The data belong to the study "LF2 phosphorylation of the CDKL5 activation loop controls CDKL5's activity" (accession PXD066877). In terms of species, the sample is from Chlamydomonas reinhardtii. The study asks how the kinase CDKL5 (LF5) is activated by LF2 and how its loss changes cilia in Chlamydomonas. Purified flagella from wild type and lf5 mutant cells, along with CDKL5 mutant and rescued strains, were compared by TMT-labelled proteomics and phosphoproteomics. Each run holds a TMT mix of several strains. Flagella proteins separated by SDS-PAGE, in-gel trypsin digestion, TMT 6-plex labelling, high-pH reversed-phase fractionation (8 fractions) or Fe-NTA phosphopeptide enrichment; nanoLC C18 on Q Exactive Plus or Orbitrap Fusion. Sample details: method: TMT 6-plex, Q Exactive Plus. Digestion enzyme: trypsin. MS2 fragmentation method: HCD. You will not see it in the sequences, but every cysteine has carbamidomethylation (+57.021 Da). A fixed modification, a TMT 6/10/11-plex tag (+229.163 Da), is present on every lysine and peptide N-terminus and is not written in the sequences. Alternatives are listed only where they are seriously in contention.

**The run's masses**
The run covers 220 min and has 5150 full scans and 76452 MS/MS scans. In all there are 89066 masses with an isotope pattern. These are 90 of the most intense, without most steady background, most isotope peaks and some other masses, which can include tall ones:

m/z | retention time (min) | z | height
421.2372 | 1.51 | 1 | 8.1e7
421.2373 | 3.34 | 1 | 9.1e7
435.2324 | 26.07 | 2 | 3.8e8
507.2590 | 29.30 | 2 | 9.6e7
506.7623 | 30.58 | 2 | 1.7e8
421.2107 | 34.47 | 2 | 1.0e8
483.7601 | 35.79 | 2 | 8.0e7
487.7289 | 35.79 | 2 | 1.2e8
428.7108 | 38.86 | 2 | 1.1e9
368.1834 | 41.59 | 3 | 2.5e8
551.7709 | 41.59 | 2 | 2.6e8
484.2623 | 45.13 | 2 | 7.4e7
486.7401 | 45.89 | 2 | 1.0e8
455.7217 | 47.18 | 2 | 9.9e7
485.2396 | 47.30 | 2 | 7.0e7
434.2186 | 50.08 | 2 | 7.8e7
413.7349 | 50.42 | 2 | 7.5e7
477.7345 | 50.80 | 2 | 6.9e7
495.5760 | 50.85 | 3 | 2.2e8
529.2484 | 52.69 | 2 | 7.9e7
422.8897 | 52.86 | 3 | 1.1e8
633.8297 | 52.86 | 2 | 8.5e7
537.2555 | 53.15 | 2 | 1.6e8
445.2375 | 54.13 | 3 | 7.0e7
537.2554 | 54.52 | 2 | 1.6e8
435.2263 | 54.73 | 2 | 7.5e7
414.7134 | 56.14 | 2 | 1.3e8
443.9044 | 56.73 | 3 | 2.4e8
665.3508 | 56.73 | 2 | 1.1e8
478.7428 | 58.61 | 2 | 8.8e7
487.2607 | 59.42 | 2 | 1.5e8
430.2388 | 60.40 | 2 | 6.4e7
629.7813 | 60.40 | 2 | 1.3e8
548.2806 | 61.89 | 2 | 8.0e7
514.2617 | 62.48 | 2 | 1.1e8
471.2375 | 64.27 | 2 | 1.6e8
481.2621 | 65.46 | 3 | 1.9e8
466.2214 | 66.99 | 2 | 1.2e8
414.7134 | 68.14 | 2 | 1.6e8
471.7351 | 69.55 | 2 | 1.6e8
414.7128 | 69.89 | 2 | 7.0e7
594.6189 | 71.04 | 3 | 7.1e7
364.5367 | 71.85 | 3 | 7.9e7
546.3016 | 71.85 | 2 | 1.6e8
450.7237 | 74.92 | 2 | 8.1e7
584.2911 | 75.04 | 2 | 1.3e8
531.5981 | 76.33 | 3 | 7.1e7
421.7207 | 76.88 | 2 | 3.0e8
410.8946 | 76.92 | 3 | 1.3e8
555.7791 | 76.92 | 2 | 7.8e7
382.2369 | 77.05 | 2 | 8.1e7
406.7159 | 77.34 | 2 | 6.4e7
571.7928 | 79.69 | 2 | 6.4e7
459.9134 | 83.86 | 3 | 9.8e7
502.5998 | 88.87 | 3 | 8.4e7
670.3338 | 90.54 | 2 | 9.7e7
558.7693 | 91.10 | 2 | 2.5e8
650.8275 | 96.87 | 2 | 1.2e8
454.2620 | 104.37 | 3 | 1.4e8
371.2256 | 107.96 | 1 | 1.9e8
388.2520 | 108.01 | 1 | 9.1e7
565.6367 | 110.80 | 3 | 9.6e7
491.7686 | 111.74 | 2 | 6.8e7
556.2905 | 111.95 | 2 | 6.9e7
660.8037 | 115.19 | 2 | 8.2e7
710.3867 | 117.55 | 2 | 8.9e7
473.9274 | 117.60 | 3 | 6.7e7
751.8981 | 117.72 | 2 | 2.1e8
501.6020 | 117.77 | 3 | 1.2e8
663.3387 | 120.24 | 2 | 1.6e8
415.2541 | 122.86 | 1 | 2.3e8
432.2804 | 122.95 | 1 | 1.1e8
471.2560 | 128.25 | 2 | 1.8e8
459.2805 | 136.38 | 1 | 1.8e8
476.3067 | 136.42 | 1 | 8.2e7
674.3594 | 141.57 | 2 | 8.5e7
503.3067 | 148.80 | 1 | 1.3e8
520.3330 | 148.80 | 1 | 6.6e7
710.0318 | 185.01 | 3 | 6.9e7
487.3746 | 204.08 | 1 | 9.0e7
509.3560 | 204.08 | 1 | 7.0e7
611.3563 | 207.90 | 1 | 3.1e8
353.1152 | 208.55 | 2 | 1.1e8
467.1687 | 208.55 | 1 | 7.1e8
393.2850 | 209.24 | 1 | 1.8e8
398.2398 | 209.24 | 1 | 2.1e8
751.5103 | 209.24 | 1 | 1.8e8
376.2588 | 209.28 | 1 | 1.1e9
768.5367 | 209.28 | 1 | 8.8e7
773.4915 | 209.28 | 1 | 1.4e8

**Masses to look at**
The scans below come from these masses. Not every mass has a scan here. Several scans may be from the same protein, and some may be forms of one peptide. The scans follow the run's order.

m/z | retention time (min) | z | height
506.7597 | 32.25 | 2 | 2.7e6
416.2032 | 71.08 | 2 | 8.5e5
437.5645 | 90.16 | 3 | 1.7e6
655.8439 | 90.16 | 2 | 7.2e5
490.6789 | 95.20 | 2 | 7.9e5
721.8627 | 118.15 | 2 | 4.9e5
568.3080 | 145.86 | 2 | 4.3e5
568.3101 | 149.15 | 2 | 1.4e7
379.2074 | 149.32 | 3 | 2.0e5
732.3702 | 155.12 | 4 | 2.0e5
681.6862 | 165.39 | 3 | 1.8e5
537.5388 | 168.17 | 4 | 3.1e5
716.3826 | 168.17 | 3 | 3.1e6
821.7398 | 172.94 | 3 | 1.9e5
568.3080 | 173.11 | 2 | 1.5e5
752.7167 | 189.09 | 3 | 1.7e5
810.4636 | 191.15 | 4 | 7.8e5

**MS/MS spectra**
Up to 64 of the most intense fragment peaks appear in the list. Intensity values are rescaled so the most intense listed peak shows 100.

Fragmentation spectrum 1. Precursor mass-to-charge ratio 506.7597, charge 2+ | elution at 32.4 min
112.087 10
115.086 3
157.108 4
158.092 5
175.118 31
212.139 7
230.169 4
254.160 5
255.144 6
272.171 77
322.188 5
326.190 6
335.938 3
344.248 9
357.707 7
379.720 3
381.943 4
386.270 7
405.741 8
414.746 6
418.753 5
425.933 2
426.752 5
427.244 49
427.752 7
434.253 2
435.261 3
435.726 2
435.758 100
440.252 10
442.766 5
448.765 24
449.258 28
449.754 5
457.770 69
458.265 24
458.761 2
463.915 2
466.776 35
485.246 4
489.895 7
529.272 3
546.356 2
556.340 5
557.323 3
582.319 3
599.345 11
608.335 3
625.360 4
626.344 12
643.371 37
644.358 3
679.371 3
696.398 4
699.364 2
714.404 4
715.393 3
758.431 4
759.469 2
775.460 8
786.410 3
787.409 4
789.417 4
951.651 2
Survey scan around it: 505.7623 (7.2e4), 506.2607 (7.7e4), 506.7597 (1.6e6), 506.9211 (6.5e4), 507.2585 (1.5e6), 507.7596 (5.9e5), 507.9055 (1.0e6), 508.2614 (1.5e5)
Sequences that fit: unidentified

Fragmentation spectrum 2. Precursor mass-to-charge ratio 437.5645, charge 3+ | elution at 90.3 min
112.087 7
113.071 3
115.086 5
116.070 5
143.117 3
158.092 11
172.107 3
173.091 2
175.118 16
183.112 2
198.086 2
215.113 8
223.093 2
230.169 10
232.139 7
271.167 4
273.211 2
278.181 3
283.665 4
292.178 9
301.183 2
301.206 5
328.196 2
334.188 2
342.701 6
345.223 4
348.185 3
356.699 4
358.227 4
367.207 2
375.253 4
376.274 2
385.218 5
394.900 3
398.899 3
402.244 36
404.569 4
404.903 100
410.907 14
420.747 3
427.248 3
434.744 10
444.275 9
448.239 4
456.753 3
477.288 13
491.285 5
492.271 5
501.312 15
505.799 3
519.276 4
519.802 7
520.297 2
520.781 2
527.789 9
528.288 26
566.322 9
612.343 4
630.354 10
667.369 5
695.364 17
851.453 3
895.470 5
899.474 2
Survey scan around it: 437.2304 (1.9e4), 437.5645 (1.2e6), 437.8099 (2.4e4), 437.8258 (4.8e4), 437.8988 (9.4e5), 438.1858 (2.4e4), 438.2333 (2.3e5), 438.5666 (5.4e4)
Sequences that fit:
  AGS(ph)REVGLGR (99%)
Annotated peaks: 112.087 = immonium R-17 | 158.092 = y_1-17 | 175.118 = y_1 | 215.113 = y_2-17 | 230.169 = tag ion | 232.139 = y_2 | 273.211 = a_1 | 292.178 = b_4-98^2+ | 301.206 = b_1 | 328.196 = y_3-17 | 345.223 = y_3 | 356.699 = b_5-98^2+ | 358.227 = b_2 | 385.218 = y_4-17 | 402.244 = y_4 | 404.903 = precursor-98^3+ | 427.248 = b_3-98 | 434.744 = b_7-98^2+ | 456.753 = y_9-98^2+ | 491.285 = b_8-98^2+ | 501.312 = y_5 | 612.343 = y_6-18 | 630.354 = y_6

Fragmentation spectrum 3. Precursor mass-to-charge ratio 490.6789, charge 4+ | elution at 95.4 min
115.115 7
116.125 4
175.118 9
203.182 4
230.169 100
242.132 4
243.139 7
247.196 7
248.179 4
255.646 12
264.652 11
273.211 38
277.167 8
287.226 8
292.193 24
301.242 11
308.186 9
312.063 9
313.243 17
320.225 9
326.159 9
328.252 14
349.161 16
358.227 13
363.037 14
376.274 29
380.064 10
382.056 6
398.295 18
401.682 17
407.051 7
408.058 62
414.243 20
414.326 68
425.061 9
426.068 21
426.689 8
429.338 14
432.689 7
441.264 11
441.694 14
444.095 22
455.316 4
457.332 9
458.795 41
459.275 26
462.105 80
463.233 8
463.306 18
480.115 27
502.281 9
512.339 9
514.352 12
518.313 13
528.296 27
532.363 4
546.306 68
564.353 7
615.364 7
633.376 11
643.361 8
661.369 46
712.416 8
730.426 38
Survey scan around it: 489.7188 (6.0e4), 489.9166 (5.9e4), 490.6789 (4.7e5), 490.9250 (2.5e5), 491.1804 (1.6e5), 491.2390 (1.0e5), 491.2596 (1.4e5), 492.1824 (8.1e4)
Sequences that fit: unidentified

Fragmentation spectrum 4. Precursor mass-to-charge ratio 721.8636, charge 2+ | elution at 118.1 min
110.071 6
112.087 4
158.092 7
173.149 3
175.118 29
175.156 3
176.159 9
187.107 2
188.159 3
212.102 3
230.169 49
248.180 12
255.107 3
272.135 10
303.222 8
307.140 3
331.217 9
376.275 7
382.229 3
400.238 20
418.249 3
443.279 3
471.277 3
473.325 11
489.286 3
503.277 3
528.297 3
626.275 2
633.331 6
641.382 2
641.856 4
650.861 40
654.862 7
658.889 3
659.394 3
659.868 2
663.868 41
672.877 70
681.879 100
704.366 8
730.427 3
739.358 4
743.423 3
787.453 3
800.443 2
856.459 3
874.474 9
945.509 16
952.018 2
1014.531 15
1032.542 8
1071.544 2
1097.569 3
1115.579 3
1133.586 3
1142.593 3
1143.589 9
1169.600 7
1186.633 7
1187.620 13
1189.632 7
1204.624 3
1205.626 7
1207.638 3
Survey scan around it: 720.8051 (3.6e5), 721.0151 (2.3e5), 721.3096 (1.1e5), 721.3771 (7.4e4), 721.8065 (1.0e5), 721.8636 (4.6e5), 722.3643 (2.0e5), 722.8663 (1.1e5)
Sequences that fit:
  TS(ph)AGLAGTSVNR (98%)
Annotated peaks: 112.087 = immonium R-17 | 158.092 = y_1-17 | 175.118 = y_1 | 230.169 = tag ion | 272.135 = y_2-17 | 303.222 = a_1 | 331.217 = b_1 | 400.238 = b_2-98 | 471.277 = b_3-98 | 528.297 = b_4-98 | 626.275 = b_4 | 633.331 = y_6 | 641.382 = b_5-98 | 672.877 = precursor-98^2+ | 704.366 = y_7 | 739.358 = b_5 | 856.459 = y_9-18 | 874.474 = y_9 | 945.509 = y_10 | 1014.531 = y_11-98

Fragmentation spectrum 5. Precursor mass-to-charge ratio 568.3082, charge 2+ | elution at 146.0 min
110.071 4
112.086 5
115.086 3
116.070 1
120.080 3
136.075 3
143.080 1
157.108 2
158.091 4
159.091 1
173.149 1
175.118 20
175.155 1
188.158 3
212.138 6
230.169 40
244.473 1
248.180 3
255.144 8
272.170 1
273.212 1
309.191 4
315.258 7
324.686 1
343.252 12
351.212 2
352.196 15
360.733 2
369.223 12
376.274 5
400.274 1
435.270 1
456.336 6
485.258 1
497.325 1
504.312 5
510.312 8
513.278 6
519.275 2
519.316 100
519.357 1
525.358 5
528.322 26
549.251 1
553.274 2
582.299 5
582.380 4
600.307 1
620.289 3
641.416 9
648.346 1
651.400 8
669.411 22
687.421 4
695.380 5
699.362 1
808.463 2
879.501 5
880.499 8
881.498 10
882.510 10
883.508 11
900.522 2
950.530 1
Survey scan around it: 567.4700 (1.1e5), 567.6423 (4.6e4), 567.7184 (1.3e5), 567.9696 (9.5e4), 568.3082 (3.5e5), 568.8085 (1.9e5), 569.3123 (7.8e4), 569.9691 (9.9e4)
Sequences that fit:
  LLS(ph)GSPPR (95%)
Annotated peaks: 112.086 = immonium R-17 | 157.108 = y_1-18 | 158.091 = y_1-17 | 175.118 = y_1 | 230.169 = tag ion | 255.144 = y_2-17 | 272.170 = y_2 | 315.258 = a_1 | 343.252 = b_1 | 351.212 = y_3-18 | 352.196 = y_3-17 | 369.223 = y_3 | 456.336 = b_2 | 513.278 = y_5 | 519.316 = precursor-98^2+ | 525.358 = b_3-98 | 582.299 = y_6-98 | 582.380 = b_4-98 | 669.411 = b_5-98 | 695.380 = y_7-98

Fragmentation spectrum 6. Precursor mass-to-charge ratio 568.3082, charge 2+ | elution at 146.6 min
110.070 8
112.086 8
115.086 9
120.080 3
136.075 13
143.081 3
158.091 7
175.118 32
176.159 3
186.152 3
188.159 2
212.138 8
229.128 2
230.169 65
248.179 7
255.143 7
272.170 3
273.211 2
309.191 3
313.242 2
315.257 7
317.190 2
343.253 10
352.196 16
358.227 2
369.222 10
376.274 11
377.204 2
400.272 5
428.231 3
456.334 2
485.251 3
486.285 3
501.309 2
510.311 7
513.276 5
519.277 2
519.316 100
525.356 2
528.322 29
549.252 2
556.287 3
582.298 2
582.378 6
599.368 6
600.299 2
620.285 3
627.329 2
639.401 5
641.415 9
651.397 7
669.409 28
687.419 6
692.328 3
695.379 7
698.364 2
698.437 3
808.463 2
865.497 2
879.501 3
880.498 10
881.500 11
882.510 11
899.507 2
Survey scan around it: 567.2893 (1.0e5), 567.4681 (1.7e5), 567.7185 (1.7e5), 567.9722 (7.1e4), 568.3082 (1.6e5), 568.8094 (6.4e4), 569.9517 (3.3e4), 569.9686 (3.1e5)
The same precursor as scan 5. Shared peaks include that scan's b_1, b_2, y_1, y_2, y_3 and y_5.
Sequences that fit:
  LLS(ph)GSPPR (98%)
Annotated peaks: 112.086 = immonium R-17 | 158.091 = y_1-17 | 175.118 = y_1 | 230.169 = tag ion | 255.143 = y_2-17 | 272.170 = y_2 | 315.257 = a_1 | 343.253 = b_1 | 352.196 = y_3-17 | 369.222 = y_3 | 456.334 = b_2 | 513.276 = y_5 | 519.316 = precursor-98^2+ | 525.356 = b_3-98 | 582.298 = y_6-98 | 582.378 = b_4-98 | 669.409 = b_5-98 | 695.379 = y_7-98

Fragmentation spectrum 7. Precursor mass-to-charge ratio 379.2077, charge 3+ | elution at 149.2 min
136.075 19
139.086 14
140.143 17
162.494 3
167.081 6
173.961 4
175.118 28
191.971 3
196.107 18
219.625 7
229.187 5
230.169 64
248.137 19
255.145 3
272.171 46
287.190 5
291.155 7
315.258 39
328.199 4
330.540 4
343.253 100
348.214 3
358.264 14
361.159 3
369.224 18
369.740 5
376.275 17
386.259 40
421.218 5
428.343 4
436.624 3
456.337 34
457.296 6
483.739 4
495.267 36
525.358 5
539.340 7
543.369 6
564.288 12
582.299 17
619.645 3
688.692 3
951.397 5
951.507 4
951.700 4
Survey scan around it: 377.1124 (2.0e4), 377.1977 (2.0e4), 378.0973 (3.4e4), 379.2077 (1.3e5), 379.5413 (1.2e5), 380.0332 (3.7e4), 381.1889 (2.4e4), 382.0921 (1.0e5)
The same neutral mass as scan 5, at another charge, but 3 min later. A modification may sit on another residue here, which would move the fragments between the two sites. The peaks in common include that scan's b_1, b_2, y_1, y_2 and y_3.
Sequences that fit:
  LLSGS(ph)PPR (99%)
Annotated peaks: 175.118 = y_1 | 219.625 = y_4-98^2+ | 230.169 = tag ion | 248.137 = y_5-98^2+ | 255.145 = y_2-17 | 272.171 = y_2 | 315.258 = a_1 | 343.253 = b_1 | 369.224 = y_3 | 428.343 = a_2 | 456.337 = b_2 | 495.267 = y_5-98 | 525.358 = b_3-18 | 543.369 = b_3 | 582.299 = y_6-98

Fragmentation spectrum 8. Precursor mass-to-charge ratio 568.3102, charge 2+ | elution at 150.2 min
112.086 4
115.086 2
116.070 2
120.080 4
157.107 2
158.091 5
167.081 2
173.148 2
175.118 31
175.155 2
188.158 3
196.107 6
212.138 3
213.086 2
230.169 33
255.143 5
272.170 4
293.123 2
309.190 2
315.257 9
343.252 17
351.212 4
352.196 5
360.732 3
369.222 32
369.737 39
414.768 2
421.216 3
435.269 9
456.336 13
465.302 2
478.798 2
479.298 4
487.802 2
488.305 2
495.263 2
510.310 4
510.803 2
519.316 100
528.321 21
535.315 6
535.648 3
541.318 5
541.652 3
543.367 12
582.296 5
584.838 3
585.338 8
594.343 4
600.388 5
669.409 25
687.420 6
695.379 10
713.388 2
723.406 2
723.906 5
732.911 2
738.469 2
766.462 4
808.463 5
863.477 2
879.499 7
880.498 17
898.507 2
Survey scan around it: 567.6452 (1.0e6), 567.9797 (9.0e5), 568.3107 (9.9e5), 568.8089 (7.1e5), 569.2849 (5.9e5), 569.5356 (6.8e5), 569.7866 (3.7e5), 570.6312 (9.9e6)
Same precursor as scan 5, but 4 min later. A modification may sit on another residue here, which would move the fragments between the two sites. Shared peaks include that scan's b_1, b_2, y_1, y_2 and y_3.
Sequences that fit:
  LLSGS(ph)PPR (99%)
Annotated peaks: 112.086 = immonium R-17 | 157.107 = y_1-18 | 158.091 = y_1-17 | 175.118 = y_1 | 230.169 = tag ion | 255.143 = y_2-17 | 272.170 = y_2 | 315.257 = a_1 | 343.252 = b_1 | 351.212 = y_3-18 | 352.196 = y_3-17 | 369.222 = y_3 | 456.336 = b_2 | 495.263 = y_5-98 | 519.316 = precursor-98^2+ | 543.367 = b_3 | 582.296 = y_6-98 | 600.388 = b_4 | 669.409 = b_5-98 | 695.379 = y_7-98 | 766.462 = b_6-98

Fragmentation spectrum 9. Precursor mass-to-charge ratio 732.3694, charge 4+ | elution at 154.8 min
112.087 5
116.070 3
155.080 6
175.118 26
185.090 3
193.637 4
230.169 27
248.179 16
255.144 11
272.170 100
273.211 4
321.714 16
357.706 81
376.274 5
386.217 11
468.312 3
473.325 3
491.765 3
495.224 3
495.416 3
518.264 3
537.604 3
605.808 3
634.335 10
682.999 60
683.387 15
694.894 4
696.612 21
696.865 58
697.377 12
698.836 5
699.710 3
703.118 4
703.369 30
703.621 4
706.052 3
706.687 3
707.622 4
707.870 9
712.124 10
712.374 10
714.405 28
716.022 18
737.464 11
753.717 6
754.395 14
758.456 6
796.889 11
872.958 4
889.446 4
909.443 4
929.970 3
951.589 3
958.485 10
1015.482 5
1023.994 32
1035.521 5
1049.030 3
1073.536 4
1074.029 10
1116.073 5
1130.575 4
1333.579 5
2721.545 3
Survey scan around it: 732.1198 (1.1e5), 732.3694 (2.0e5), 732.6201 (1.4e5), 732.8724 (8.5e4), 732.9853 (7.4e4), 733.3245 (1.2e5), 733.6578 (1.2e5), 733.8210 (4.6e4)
Sequences that fit: no peptide assigned

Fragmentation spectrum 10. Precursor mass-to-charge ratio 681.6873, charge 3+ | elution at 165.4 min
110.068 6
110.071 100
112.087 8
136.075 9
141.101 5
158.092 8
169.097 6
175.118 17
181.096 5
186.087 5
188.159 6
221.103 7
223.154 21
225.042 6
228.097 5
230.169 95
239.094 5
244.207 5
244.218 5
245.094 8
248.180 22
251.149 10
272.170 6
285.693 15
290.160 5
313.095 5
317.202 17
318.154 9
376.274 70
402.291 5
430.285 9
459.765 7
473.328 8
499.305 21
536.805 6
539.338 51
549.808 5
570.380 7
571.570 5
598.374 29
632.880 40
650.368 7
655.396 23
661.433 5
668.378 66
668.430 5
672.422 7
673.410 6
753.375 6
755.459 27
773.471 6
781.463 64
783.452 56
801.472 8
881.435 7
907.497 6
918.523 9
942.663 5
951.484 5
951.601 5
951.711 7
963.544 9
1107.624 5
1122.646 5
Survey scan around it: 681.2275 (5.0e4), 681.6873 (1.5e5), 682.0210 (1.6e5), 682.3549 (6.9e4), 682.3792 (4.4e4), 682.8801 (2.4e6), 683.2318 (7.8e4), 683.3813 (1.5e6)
Sequences that fit:
  SLS(ph)VGQPM(ox)HIEYK (99%)
Annotated peaks: 110.071 = immonium H | 136.075 = immonium Y | 158.092 = int GQ-28 | 186.087 = int GQ | 223.154 = int HI-28 | 230.169 = tag ion | 245.094 = int PM(ox) | 251.149 = int HI | 317.202 = b_1 | 376.274 = y_1 | 402.291 = a_2 | 430.285 = b_2 | 459.765 = y_5^2+ | 499.305 = b_3-98 | 539.338 = y_2 | 598.374 = b_4-98 | 650.368 = y_3-18 | 655.396 = b_5-98 | 668.378 = y_3 | 753.375 = b_5 | 781.463 = y_4 | 783.452 = b_6-98 | 881.435 = b_6 | 918.523 = y_5

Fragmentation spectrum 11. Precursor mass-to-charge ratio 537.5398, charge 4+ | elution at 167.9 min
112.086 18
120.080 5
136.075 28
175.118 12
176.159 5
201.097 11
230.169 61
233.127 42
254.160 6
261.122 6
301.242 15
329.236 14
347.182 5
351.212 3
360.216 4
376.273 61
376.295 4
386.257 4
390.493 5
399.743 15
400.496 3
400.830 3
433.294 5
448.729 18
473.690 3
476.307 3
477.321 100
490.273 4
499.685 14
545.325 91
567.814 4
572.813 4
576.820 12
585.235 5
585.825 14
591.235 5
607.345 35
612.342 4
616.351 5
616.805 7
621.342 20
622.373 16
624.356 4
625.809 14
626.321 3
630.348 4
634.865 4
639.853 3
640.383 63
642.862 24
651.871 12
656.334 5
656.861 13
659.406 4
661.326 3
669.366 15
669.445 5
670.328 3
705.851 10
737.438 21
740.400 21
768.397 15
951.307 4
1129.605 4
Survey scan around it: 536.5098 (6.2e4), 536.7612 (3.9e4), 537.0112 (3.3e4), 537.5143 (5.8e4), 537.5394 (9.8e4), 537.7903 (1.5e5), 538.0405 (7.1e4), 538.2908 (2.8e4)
Sequences that fit:
  VFS(ph)PRPSTSAAPYTK (99%)
Annotated peaks: 112.086 = immonium R-17 | 120.080 = immonium F | 136.075 = immonium Y | 230.169 = tag ion | 233.127 = int PY-28 | 254.160 = int PR | 261.122 = int PY | 301.242 = a_1 | 329.236 = b_1 | 351.212 = int PRP | 360.216 = y_4-18^2+ | 376.273 = y_1 | 399.743 = b_5-98^2+ | 448.729 = b_5^2+ | 476.307 = b_2 | 477.321 = y_2 | 545.325 = b_3-98 | 585.825 = b_9-98^2+ | 621.342 = b_10-98^2+ | 622.373 = y_3-18 | 625.809 = b_9-18^2+ | 626.321 = int PRPSTS | 640.383 = y_3 | 656.861 = b_11-98^2+ | 661.326 = b_10-18^2+ | 670.328 = b_10^2+ | 705.851 = b_11^2+ | 737.438 = y_4

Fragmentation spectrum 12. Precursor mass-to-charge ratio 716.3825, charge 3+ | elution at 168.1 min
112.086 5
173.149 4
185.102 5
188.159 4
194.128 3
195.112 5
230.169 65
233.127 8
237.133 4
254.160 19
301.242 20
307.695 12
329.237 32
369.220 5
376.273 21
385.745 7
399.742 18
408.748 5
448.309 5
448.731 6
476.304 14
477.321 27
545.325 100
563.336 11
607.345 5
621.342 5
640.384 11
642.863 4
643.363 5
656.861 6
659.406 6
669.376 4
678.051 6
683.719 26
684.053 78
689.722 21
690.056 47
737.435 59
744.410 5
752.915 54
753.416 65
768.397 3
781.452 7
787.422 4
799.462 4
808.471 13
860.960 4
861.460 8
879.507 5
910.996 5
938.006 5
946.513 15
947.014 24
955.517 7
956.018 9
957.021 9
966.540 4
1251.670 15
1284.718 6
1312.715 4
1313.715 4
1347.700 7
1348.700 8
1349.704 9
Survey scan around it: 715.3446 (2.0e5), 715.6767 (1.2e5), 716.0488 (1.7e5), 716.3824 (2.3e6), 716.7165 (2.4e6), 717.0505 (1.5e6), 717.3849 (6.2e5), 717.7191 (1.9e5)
The same neutral mass as scan 11, in a different charge state and at about the same time. Shared peaks include that scan's b_1, b_2, b_5^2+, y_1, y_2, y_3 and y_4.
Sequences that fit:
  VFS(ph)PRPSTSAAPYTK (99%)
Annotated peaks: 112.086 = immonium R-17 | 230.169 = tag ion | 254.160 = int PR | 301.242 = a_1 | 329.237 = b_1 | 369.220 = y_4^2+ | 376.273 = y_1 | 399.742 = b_5-98^2+ | 448.309 = a_2 | 448.731 = b_5^2+ | 476.304 = b_2 | 477.321 = y_2 | 545.325 = b_3-98 | 621.342 = b_10-98^2+ | 640.384 = y_3 | 656.861 = b_11-98^2+ | 683.719 = precursor-98^3+ | 737.435 = y_4 | 752.915 = y_12^2+ | 753.416 = y_12^2+ isotope | 787.422 = y_13-98^2+ | 808.471 = y_5 | 860.960 = y_14-98^2+ | 861.460 = y_14-98^2+ isotope | 879.507 = y_6 | 966.540 = y_7 | 1251.670 = y_10 | 1312.715 = b_11-98 | 1313.715 = b_11-98 isotope

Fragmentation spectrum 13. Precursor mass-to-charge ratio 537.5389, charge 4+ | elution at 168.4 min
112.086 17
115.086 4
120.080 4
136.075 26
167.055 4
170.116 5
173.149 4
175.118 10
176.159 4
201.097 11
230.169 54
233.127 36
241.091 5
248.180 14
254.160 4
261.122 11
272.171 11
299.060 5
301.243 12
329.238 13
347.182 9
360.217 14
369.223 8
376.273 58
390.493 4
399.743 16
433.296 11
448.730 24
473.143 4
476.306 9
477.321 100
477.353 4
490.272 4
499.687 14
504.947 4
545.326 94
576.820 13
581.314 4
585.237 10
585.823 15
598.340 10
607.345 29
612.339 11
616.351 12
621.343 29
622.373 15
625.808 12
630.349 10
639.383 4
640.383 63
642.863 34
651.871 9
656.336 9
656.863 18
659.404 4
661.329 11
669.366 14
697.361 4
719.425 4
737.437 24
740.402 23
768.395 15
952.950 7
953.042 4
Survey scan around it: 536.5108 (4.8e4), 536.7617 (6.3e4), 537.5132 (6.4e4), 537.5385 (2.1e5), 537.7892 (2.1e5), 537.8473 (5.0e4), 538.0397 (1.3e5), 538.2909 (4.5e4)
Same neutral mass as scan 12, in a different charge state and at about the same time. Recurring here: that scan's b_1, b_2, b_5^2+, y_1, y_2, y_3, y_4 and y_4^2+.
Sequences that fit:
  VFS(ph)PRPSTSAAPYTK (99%)
Annotated peaks: 112.086 = immonium R-17 | 120.080 = immonium F | 136.075 = immonium Y | 230.169 = tag ion | 233.127 = int PY-28 | 254.160 = int PR | 261.122 = int PY | 301.243 = a_1 | 329.238 = b_1 | 360.217 = y_4-18^2+ | 369.223 = y_4^2+ | 376.273 = y_1 | 399.743 = b_5-98^2+ | 448.730 = b_5^2+ | 476.306 = b_2 | 477.321 = y_2 | 545.326 = b_3-98 | 585.823 = b_9-98^2+ | 621.343 = b_10-98^2+ | 622.373 = y_3-18 | 625.808 = b_9-18^2+ | 640.383 = y_3 | 656.863 = b_11-98^2+ | 661.329 = b_10-18^2+ | 719.425 = y_4-18 | 737.437 = y_4

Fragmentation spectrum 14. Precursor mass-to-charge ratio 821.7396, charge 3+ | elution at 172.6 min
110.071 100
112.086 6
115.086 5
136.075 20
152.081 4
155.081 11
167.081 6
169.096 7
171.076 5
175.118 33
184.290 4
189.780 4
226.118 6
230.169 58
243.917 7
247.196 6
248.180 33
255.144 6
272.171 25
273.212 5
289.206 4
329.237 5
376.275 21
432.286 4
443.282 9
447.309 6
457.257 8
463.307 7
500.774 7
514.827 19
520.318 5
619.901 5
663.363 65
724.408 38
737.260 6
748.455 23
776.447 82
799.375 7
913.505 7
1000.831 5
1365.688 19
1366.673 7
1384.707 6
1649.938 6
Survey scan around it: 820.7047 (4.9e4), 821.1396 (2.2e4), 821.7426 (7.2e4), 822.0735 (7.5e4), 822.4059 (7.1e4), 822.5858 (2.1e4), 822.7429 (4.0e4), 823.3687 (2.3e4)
Sequences that fit:
  VNYGIHSPGPGTYS(ph)PQLNPR (80%)
  VNYGIHSPGPGT(ph)YSPQLNPR (5%)
Too few site-determining ions to place the modification firmly.
Annotated peaks (first sequence): 110.071 = immonium H | 112.086 = immonium R-17 | 136.075 = immonium Y | 155.081 = int PG | 175.118 = y_1 | 226.118 = int PQ | 230.169 = tag ion | 255.144 = y_2-17 | 272.171 = y_2 | 329.237 = b_1 | 443.282 = b_2 | 457.257 = b_6^2+ | 500.774 = b_7^2+ | 663.363 = b_4 | 724.408 = y_6 | 748.455 = a_5 | 776.447 = b_5 | 913.505 = b_6 | 1365.688 = y_13-98

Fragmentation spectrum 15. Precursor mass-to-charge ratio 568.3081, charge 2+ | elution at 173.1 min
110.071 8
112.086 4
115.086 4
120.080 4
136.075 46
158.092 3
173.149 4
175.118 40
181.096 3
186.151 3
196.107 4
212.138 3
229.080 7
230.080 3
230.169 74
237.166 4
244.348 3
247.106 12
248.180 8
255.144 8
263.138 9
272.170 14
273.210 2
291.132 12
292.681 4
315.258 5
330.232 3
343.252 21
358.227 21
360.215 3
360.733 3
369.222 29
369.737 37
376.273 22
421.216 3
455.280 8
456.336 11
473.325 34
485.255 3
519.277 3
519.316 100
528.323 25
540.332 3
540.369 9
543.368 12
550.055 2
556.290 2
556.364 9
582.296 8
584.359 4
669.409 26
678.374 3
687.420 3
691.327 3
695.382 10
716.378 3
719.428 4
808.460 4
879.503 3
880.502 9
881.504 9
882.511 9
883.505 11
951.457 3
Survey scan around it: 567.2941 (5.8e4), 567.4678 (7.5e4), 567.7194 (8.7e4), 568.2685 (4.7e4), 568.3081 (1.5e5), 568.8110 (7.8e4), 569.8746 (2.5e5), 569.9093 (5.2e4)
The same precursor as scan 5, but 27 min later. A modification may sit on another residue here, which would move the fragments between the two sites. The peaks in common include scan 5's b_1, b_2, y_1, y_2 and y_3.
Sequences that fit:
  LLSGS(ph)PPR (98%)
Annotated peaks: 112.086 = immonium R-17 | 158.092 = y_1-17 | 175.118 = y_1 | 230.169 = tag ion | 255.144 = y_2-17 | 272.170 = y_2 | 315.258 = a_1 | 343.252 = b_1 | 369.222 = y_3 | 456.336 = b_2 | 519.316 = precursor-98^2+ | 543.368 = b_3 | 582.296 = y_6-98 | 669.409 = b_5-98 | 695.382 = y_7-98

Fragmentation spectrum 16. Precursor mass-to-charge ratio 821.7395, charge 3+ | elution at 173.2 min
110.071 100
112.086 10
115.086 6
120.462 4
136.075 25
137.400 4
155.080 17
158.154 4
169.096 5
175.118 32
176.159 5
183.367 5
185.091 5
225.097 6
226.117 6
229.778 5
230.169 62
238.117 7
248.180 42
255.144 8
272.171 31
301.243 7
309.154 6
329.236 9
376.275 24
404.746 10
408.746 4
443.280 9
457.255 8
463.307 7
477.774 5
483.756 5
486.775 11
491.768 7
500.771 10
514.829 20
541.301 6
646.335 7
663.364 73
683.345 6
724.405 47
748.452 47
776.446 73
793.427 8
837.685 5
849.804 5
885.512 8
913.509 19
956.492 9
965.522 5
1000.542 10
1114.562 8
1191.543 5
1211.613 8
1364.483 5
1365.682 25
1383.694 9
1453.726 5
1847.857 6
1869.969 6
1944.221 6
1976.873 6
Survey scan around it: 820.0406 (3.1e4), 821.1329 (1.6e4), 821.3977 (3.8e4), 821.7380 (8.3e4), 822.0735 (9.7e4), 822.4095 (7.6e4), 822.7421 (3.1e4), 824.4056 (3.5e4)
Sequences that fit:
  VNYGIHSPGPGTYS(ph)PQLNPR (99%)
Annotated peaks: 110.071 = immonium H | 112.086 = immonium R-17 | 136.075 = immonium Y | 155.080 = int PG | 175.118 = y_1 | 185.091 = int SP | 225.097 = int HS | 226.117 = int PQ | 230.169 = tag ion | 255.144 = y_2-17 | 272.171 = y_2 | 301.243 = a_1 | 309.154 = int PGPG | 329.236 = b_1 | 443.280 = b_2 | 457.255 = b_6^2+ | 491.768 = b_7-18^2+ | 500.771 = b_7^2+ | 646.335 = b_4-17 | 663.364 = b_4 | 683.345 = y_13-98^2+ | 724.405 = y_6 | 748.452 = a_5 | 776.446 = b_5 | 793.427 = y_7-98 | 885.512 = a_6 | 913.509 = b_6 | 956.492 = y_8-98 | 1000.542 = b_7 | 1114.562 = y_10-98 | 1211.613 = y_11-98 | 1365.682 = y_13-98

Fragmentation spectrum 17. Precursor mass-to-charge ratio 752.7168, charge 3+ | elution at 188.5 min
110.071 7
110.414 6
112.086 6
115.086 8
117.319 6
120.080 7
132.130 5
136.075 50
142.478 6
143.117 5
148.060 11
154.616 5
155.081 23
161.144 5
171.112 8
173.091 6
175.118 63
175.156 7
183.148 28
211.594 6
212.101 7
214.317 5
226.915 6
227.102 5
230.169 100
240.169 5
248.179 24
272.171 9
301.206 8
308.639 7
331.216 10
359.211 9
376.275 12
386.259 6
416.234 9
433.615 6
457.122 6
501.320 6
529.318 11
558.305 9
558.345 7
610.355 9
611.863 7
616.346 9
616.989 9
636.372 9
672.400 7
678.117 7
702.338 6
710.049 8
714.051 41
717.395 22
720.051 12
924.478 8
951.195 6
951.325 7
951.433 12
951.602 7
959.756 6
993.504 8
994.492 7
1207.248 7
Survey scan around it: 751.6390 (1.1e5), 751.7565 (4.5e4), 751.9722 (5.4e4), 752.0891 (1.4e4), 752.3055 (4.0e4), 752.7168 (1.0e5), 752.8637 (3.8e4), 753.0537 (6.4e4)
Sequences that fit:
  EGLSTLGSS(ph)GTYKFDR (25%)
  EGLSTLGS(ph)SGTYKFDR (20%)
  EGLSTLGSSGTY(ph)KFDR (5%)
Too few site-determining ions to place the modification firmly.
Annotated peaks (first sequence): 112.086 = immonium R-17 | 120.080 = immonium F | 136.075 = immonium Y | 175.118 = y_1 | 230.169 = tag ion | 331.216 = a_1 | 359.211 = b_1 | 416.234 = b_2 | 501.320 = a_3 | 529.318 = b_3 | 558.305 = y_7^2+ | 616.346 = b_4 | 717.395 = b_5 | 720.051 = precursor-98^3+

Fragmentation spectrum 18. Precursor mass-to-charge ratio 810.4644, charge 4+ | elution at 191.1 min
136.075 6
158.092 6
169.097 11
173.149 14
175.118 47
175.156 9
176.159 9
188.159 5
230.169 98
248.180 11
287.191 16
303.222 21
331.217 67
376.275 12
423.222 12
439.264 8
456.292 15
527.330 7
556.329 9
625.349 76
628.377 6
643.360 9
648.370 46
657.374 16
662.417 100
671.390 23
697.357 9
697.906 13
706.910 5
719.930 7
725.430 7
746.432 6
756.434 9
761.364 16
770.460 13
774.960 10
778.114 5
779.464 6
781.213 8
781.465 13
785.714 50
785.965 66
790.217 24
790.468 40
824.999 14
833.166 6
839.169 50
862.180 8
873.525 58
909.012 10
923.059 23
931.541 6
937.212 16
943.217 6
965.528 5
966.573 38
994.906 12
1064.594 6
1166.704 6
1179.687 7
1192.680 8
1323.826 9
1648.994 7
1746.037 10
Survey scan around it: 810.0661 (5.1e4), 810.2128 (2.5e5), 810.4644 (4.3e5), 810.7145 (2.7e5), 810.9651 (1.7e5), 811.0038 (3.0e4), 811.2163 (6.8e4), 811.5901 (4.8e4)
Sequences that fit: none found

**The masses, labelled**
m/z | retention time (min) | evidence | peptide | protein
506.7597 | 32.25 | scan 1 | unassigned | -
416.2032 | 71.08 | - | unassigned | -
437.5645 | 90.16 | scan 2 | AGS(ph)REVGLGR | Pyruvate kinase (A0A2K3DV78)
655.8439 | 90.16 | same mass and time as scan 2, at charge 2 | AGS(ph)REVGLGR | Pyruvate kinase (A0A2K3DV78)
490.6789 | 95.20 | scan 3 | unassigned | -
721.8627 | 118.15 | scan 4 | TS(ph)AGLAGTSVNR | Pyruvate kinase (A0A2K3DV78)
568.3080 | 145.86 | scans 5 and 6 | LLS(ph)GSPPR | Uncharacterized protein (A0A2K3D742)
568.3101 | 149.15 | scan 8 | LLSGS(ph)PPR | Uncharacterized protein (A0A2K3D742)
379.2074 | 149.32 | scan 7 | LLSGS(ph)PPR | Uncharacterized protein (A0A2K3D742)
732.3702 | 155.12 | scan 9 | unassigned | -
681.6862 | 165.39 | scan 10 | SLS(ph)VGQPM(ox)HIEYK | Pyruvate kinase (A0A2K3DV78)
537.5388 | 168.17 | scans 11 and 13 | VFS(ph)PRPSTSAAPYTK | Uncharacterized protein (A0A2K3D742)
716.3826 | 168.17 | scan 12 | VFS(ph)PRPSTSAAPYTK | Uncharacterized protein (A0A2K3D742)
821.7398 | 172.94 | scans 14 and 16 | VNYGIHSPGPGTYS(ph)PQLNPR | Uncharacterized protein (A0A2K3D742)
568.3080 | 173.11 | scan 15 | LLSGS(ph)PPR | Uncharacterized protein (A0A2K3D742)
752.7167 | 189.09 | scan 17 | EGLSTLGSS(ph)GTYKFDR (only a guess) | Uncharacterized protein (A0A2K3D742), if the peptide is right
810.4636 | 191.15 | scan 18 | unassigned | -

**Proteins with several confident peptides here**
- Scans 2, 4 and 10: 3 peptides of Pyruvate kinase (CHLRE_03g144847v5, A0A2K3DV78). These scans cover residues 699-711 and 2496-2517 of its 2523 residues.
- Scans 5, 6, 7, 8, 11, 12, 13, 14, 15 and 16: 3 peptides of Uncharacterized protein (CHLRE_12g555378v5, A0A2K3D742). These scans cover residues 612-626, 677-684 and 910-929 of its 958 residues. Scan 17 may belong here too.